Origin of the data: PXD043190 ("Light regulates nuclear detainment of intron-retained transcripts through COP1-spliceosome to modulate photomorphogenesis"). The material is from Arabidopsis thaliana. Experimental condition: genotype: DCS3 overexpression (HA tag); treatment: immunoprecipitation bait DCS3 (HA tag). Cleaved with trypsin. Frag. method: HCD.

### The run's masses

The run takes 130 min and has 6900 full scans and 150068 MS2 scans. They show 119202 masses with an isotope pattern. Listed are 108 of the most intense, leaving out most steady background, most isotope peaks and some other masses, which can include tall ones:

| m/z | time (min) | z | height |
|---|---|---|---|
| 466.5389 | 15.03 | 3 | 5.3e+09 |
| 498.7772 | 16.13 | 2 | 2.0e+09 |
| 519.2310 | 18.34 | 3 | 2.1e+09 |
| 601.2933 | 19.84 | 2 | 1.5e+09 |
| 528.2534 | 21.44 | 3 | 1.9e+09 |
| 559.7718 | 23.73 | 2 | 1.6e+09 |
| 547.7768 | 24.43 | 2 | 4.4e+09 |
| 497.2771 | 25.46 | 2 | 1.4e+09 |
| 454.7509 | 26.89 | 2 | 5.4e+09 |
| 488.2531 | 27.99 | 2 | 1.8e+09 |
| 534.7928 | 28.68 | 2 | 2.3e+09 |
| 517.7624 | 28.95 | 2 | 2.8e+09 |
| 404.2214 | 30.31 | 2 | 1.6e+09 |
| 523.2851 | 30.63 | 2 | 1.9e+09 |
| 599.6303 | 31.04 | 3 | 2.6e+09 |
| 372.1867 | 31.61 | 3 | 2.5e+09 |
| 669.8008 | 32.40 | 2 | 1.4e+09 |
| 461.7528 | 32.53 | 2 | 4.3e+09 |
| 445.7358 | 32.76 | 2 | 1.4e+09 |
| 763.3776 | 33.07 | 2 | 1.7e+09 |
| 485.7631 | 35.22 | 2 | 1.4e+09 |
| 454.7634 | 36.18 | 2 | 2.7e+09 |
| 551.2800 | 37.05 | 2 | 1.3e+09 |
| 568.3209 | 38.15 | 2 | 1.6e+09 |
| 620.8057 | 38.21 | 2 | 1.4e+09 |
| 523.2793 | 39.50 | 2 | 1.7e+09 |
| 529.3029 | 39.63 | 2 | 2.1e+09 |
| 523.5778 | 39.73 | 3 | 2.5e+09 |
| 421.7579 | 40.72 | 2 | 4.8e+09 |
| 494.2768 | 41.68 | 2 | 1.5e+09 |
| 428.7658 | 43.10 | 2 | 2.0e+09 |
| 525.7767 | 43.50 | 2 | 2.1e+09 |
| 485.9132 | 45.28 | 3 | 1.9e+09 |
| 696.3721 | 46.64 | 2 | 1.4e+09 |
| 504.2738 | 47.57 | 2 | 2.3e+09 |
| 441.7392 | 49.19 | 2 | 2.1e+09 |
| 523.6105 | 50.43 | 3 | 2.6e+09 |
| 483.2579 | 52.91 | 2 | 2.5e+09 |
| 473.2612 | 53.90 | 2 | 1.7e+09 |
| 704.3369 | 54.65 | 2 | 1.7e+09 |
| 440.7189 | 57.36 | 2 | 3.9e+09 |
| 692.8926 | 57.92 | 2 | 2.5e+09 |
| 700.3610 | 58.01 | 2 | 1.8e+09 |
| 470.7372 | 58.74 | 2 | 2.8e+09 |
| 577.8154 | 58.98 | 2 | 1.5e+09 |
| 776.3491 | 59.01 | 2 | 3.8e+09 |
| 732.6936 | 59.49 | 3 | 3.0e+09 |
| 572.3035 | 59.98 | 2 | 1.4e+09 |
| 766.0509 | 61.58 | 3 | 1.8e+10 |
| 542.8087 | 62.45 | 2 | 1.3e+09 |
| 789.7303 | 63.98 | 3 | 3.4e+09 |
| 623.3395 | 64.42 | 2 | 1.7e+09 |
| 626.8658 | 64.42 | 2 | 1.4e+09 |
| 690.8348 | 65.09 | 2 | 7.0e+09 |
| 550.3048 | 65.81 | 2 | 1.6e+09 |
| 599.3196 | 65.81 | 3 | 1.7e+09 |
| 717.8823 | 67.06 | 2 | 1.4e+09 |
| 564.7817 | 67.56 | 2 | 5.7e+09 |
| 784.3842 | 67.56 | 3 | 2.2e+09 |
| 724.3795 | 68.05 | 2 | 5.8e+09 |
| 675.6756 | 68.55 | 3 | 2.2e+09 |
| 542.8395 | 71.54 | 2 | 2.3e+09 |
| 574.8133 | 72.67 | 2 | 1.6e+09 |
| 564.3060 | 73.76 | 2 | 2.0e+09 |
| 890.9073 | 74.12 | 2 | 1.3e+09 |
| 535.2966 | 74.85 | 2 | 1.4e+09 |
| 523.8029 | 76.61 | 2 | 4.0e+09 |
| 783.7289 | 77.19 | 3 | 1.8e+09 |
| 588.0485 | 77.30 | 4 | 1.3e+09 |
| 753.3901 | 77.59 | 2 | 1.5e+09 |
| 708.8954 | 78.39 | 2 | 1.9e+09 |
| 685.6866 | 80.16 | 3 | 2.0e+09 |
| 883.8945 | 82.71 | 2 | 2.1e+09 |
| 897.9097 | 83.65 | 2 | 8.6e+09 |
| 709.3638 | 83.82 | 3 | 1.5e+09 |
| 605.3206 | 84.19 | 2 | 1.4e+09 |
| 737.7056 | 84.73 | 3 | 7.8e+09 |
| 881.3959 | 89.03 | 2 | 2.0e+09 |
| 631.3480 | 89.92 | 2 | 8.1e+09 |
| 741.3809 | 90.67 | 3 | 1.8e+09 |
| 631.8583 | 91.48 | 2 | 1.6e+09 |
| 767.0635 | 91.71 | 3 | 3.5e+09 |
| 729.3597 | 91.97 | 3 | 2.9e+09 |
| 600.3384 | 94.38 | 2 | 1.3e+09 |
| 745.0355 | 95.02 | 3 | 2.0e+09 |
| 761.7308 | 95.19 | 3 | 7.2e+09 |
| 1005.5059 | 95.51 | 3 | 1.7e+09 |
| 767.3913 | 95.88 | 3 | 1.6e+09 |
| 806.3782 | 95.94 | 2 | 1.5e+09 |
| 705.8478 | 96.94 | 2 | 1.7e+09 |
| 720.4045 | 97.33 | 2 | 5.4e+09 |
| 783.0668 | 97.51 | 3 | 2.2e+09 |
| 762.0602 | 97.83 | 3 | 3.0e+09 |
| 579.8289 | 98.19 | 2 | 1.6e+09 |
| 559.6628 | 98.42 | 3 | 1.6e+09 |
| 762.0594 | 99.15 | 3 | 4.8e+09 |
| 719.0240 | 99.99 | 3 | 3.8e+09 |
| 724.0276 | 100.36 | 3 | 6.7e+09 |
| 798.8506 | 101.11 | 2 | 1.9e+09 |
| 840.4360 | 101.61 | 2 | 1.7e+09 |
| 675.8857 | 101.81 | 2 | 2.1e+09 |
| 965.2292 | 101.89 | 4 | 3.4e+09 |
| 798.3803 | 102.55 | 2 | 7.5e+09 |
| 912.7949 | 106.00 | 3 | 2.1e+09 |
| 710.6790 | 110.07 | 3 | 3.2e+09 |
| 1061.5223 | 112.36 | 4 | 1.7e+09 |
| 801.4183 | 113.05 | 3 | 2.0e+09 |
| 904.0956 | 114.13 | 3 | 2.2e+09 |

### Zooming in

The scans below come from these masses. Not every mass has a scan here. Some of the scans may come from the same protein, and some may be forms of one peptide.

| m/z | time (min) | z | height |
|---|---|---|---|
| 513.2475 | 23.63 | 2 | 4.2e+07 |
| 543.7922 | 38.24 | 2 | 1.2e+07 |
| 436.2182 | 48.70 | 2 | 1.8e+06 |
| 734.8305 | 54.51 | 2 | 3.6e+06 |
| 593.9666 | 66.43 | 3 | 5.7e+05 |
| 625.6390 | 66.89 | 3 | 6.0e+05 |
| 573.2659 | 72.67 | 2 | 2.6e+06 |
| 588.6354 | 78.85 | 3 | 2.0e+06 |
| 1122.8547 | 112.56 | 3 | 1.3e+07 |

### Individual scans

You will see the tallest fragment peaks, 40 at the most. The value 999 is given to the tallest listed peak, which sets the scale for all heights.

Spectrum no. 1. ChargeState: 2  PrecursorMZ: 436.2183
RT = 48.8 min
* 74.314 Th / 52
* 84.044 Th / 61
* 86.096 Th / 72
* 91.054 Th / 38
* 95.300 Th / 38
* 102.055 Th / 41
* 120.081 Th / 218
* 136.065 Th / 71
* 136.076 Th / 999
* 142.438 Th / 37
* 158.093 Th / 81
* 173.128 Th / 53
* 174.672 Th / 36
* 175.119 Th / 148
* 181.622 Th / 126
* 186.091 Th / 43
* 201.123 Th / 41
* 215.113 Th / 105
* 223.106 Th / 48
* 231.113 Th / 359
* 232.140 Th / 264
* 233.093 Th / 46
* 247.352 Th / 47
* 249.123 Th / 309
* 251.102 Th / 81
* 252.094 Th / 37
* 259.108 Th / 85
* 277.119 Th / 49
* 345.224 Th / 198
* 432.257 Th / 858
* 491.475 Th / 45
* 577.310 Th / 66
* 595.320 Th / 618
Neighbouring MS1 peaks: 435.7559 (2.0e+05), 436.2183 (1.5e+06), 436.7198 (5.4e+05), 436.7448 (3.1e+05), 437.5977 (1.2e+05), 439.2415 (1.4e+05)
Possible peptides:
  EFYSLGR	very high
From: Calcium-dependent protein kinase 1 (CPK1, Q06850) (or a close relative)
Peak annotations: 136.076 = Y immonium | 432.257 = y4 | 595.320 = y5 | 249.123 = a2 | 232.140 = y2 | 120.081 = F immonium | 345.224 = y3 | 175.119 = y1 | 215.113 = y2-NH3 | 259.108 = b2-H2O | 158.093 = y1-NH3 | 251.102 = int. YS | 86.096 = L/I immonium | 577.310 = y5-H2O | 84.044 = E-H2O immonium | 173.128 = int. SL-CO | 277.119 = b2 | 223.106 = int. YS-CO | 233.093 = int. YS-H2O | 201.123 = int. SL | 102.055 = a1

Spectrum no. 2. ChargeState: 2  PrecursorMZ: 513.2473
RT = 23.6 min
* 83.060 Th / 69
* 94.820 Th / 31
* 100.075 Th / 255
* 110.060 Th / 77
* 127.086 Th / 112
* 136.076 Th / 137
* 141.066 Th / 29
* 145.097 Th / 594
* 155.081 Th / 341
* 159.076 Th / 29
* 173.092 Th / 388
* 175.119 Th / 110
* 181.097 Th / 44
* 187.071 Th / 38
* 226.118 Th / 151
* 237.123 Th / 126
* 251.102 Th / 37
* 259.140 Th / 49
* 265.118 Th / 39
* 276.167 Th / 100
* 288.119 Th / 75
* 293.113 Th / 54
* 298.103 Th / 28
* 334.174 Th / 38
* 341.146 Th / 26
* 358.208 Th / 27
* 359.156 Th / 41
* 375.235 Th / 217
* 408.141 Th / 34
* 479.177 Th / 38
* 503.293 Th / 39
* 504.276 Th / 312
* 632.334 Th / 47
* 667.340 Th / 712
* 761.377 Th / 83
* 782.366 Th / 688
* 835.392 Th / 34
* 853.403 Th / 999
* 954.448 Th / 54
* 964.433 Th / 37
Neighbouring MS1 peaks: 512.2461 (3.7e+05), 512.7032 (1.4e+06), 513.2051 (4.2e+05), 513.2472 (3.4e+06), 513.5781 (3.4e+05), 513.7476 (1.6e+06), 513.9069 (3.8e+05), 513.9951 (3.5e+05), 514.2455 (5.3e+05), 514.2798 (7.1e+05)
Possible peptides:
  TYEEGAISR	high
From: Protein FAR1-RELATED SEQUENCE 12 (FRS12, Q3E7I5) (or a close relative)
Peak annotations: 375.235 = y3 | 136.076 = Y immonium | 237.123 = a2 | 175.119 = y1 | 761.377 = y7 | 632.334 = y6 | 503.293 = y5 | 265.118 = b2 | 358.208 = y3-NH3

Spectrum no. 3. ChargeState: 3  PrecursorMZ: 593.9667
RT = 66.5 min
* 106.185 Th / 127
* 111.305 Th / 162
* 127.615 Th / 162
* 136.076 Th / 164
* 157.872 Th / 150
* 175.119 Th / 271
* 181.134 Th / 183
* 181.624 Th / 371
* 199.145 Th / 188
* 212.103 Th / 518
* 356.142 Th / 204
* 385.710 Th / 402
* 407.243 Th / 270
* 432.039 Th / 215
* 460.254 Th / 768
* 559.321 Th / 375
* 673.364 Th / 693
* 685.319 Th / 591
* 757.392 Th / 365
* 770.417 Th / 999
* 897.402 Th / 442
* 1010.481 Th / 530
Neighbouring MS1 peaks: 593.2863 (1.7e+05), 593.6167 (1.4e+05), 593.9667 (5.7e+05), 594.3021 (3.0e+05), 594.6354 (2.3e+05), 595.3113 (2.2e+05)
Possible peptides:
  VVAHMM[Oxidation]PDLPNVGVER	moderate
  VVAHM[Oxidation]MPDLPNVGVER	very low
The fragments leave the site open.
From: Elongator complex protein 3 (HAG3, Q93ZR1)
Peak annotations under the best match: 770.417 = y7 | 460.254 = y4 | 673.364 = y6 | 685.319 = b6 | 1010.481 = b9 | 212.103 = int. PN | 897.402 = b8 | 385.710 = y7++ | 559.321 = y5 | 175.119 = y1 | 407.243 = b4 | 199.145 = b2 | 181.134 = b2-H2O

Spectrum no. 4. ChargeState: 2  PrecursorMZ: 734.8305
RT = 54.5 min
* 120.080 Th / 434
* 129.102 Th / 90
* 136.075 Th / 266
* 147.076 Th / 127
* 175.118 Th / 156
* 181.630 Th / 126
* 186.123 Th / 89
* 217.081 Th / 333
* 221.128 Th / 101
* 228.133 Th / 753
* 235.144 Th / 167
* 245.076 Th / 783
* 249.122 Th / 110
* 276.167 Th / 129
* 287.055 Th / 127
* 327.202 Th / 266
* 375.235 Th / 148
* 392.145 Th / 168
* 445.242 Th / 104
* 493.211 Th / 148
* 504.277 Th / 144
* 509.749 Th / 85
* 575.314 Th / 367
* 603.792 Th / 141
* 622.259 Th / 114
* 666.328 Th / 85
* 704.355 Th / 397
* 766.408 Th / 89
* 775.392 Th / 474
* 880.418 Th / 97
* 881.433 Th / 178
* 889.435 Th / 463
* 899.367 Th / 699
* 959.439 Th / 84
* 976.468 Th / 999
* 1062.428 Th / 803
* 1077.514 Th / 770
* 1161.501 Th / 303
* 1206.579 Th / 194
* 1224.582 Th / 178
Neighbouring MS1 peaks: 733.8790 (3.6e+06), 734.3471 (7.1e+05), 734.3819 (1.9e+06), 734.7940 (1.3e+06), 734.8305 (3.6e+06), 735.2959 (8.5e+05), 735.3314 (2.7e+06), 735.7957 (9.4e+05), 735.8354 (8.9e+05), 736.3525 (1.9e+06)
Possible peptides:
  DEFTSNAEAEVTR	very high
From: DNAJ heat shock N-terminal domain-containing protein (At1g21080, F4HWD5)
Peak annotations: 976.468 = y9 | 245.076 = b2 | 1077.514 = y10 | 775.392 = y7 | 889.435 = y8 | 120.080 = F immonium | 704.355 = y6 | 575.314 = y5 | 217.081 = a2 | 1206.579 = y11-H2O | 1224.582 = y11 | 392.145 = b3 | 175.118 = y1 | 375.235 = y3 | 504.277 = y4 | 603.792 = y11-H2O++ | 276.167 = y2 | 249.122 = int. FT | 221.128 = int. FT-CO | 959.439 = y9-NH3

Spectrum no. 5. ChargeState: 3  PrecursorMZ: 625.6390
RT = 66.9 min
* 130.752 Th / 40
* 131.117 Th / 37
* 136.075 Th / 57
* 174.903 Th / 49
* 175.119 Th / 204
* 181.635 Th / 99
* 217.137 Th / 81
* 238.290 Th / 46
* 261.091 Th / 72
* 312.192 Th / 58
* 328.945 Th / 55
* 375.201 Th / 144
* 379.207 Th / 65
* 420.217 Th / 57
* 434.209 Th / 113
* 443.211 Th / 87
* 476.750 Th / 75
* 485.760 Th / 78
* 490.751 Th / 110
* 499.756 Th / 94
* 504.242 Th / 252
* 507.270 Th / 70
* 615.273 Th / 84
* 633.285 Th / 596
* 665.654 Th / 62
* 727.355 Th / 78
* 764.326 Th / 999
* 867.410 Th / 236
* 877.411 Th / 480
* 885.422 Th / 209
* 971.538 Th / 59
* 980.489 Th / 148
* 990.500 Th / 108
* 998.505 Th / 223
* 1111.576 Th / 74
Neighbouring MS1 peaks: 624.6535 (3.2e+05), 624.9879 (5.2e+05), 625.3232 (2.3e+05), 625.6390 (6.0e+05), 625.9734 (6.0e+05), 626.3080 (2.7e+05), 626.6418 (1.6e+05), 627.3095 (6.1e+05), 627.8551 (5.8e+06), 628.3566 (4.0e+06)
Possible peptides:
  LQHQGYGTLLMEEAER	very high
From: Elongator complex protein 3 (HAG3, Q93ZR1)
Peak annotations: 764.326 = y6 | 633.285 = y5 | 877.411 = y7 | 504.242 = y4 | 867.410 = b8-H2O | 998.505 = b9 | 885.422 = b8 | 175.119 = y1 | 980.489 = b9-H2O | 375.201 = y3 | 434.209 = b8-H2O++ | 490.751 = b9-H2O++ | 990.500 = y8 | 499.756 = b9++ | 443.211 = b8++ | 615.273 = y5-H2O | 727.355 = b6 | 261.091 = int. ME | 507.270 = b4 | 379.207 = b3 | 136.075 = Y immonium

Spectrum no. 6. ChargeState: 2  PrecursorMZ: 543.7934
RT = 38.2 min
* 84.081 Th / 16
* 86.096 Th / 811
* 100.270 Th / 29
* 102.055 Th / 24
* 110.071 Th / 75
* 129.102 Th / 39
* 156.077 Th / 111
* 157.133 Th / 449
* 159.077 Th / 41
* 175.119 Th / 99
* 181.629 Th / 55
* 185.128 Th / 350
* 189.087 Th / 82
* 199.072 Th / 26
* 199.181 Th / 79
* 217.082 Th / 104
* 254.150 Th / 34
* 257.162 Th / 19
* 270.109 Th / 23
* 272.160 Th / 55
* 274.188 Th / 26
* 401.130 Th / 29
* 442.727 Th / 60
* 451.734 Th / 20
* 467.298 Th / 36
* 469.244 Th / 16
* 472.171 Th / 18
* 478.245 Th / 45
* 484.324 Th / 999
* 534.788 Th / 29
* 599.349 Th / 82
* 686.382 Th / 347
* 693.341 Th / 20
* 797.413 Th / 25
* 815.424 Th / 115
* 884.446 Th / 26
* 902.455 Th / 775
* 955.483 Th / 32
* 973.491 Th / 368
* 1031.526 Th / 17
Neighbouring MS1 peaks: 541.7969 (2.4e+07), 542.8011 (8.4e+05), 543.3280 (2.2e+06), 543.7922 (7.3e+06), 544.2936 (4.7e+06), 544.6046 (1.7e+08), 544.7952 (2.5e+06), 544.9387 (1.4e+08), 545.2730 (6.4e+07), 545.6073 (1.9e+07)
Possible peptides:
  IASESDPLVR	very high
From: DNAJ heat shock N-terminal domain-containing protein (At1g21080, F4HWD5)
Peak annotations: 484.324 = y4 | 86.096 = L/I immonium | 902.455 = y8 | 157.133 = a2 | 973.491 = y9 | 185.128 = b2 | 686.382 = y6 | 815.424 = y7 | 217.082 = int. SE | 175.119 = y1 | 189.087 = int. SE-CO | 599.349 = y5 | 442.727 = y8-H2O++ | 272.160 = b3 | 478.245 = y9-H2O++ | 159.077 = int. AS | 467.298 = y4-NH3 | 254.150 = b3-H2O | 955.483 = y9-H2O | 534.788 = precursor-H2O++ | 884.446 = y8-H2O | 199.072 = int. SE-H2O | 274.188 = y2 | 797.413 = y7-H2O | 102.055 = E immonium | 451.734 = y8++ | 257.162 = y2-NH3

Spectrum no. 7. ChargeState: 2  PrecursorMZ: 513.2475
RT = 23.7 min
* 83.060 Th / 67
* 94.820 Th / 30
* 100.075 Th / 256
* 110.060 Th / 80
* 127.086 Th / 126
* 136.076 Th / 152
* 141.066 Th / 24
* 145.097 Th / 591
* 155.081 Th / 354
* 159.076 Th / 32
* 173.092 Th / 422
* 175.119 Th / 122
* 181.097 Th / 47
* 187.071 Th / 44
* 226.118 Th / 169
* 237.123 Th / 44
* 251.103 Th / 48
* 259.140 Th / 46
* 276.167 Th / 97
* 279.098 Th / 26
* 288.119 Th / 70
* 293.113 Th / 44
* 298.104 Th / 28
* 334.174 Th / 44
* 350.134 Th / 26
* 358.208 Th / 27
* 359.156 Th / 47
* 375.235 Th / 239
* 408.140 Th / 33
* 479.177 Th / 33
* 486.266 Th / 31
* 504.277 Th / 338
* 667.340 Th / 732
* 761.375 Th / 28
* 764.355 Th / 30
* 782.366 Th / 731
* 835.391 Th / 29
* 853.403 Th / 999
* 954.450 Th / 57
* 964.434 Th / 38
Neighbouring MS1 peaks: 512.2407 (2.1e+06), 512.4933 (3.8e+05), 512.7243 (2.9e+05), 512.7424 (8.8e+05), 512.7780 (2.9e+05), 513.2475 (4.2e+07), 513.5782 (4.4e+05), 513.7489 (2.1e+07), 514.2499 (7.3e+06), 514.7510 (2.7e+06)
The same precursor as scan 2 and at about the same time. The peaks in common include scan 2's y1, y3 and y7.
Possible peptides:
  TYEEGAISR	high
From: Protein FAR1-RELATED SEQUENCE 12 (FRS12, Q3E7I5) (or a close relative)
Peak annotations: 375.235 = y3 | 136.076 = Y immonium | 175.119 = y1 | 237.123 = a2 | 486.266 = y5-NH3 | 764.355 = b7 | 761.375 = y7 | 358.208 = y3-NH3

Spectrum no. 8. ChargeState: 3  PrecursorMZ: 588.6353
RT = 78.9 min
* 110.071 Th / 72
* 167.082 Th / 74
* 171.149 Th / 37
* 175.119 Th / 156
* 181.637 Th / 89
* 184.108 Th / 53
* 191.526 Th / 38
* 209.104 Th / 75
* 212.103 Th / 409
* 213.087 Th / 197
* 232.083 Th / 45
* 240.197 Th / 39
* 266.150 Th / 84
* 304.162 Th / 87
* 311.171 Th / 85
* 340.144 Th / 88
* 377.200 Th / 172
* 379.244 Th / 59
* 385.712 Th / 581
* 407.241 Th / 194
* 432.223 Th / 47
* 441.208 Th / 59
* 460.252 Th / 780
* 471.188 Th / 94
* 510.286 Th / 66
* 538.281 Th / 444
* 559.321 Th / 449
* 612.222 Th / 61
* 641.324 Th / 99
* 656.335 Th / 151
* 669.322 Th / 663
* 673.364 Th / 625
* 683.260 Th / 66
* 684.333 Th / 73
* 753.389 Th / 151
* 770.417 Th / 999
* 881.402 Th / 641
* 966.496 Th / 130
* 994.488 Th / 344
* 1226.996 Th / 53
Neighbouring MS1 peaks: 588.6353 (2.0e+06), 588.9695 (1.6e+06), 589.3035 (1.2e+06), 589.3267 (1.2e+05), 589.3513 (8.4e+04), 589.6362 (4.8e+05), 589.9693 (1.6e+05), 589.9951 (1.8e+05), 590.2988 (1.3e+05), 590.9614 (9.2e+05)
Possible peptides:
  VVAHMMPDLPNVGVER	very high
From: Elongator complex protein 3 (HAG3, Q93ZR1)
Peak annotations: 770.417 = y7 | 460.252 = y4 | 669.322 = b6 | 881.402 = b8 | 673.364 = y6 | 385.712 = y7++ | 559.321 = y5 | 538.281 = b5 | 212.103 = int. PN | 994.488 = b9 | 213.087 = int. PD | 407.241 = b4 | 377.200 = y7-NH3++ | 175.119 = y1 | 753.389 = y7-NH3 | 656.335 = y6-NH3 | 966.496 = a9 | 641.324 = a6 | 471.188 = int. AHMM | 340.144 = int. AHM | 304.162 = y2 | 311.171 = int. PNV | 209.104 = int. AH | 110.071 = H immonium | 510.286 = a5 | 379.244 = a4 | 441.208 = b8++ | 184.108 = int. PN-CO | 171.149 = a2

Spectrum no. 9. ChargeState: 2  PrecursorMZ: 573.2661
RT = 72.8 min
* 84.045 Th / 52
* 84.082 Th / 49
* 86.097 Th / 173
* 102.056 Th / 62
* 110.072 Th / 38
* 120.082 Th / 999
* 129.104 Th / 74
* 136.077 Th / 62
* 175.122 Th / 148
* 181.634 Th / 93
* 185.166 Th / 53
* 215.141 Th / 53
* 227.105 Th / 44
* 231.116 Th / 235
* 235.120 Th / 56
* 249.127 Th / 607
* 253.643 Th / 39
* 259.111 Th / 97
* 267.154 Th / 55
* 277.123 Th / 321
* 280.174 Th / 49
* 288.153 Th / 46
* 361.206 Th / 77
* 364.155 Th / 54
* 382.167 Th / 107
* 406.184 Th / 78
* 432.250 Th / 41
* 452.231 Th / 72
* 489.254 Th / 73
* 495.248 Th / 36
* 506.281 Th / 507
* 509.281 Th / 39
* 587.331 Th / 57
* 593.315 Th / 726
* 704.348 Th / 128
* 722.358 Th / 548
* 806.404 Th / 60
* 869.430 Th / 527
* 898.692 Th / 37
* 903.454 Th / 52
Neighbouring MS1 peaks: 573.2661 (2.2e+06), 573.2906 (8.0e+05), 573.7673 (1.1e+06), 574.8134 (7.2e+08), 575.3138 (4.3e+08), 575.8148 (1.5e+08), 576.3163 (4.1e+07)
Possible peptides:
  EFFESPSFR	very high
From: Elongator complex protein 3 (HAG3, Q93ZR1)
Peak annotations: 120.082 = F immonium | 593.315 = y5 | 249.127 = a2 | 722.358 = y6 | 869.430 = y7 | 506.281 = y4 | 277.123 = b2 | 175.122 = y1 | 704.348 = y6-H2O | 259.111 = b2-H2O | 406.184 = b3-H2O | 489.254 = y4-NH3 | 102.056 = a1 | 364.155 = int. FES | 84.045 = E-H2O immonium | 288.153 = y5-H2O++ | 253.643 = y4++

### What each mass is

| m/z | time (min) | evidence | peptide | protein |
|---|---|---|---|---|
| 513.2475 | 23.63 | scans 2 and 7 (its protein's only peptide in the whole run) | TYEEGAISR | FRS12 (or a close relative) (rests on one peptide) |
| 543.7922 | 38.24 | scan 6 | IASESDPLVR | DNAJ heat shock N-terminal domain-containing protein (F4HWD5) |
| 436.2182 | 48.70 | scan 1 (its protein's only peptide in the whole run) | EFYSLGR | CPK1 (or a close relative) (rests on one peptide) |
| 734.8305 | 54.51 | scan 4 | DEFTSNAEAEVTR | DNAJ heat shock N-terminal domain-containing protein (F4HWD5) |
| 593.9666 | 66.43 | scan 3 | VVAHMM[Oxidation]PDLPNVGVER (site uncertain) | HAG3 |
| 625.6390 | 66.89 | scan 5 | LQHQGYGTLLMEEAER | HAG3 |
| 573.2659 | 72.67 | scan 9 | EFFESPSFR | HAG3 |
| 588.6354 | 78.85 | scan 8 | VVAHMMPDLPNVGVER | HAG3 |
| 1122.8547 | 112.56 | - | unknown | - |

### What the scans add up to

- Scans 3, 5, 8 and 9: 3 peptides of Elongator complex protein 3 (HAG3, Q93ZR1). These scans cover residues 299-314, 321-329 and 510-525 of its 565 residues.
- Scans 4 and 6: 2 peptides of DNAJ heat shock N-terminal domain-containing protein (At1g21080, F4HWD5). These scans cover residues 155-167 and 315-324 of its 400 residues.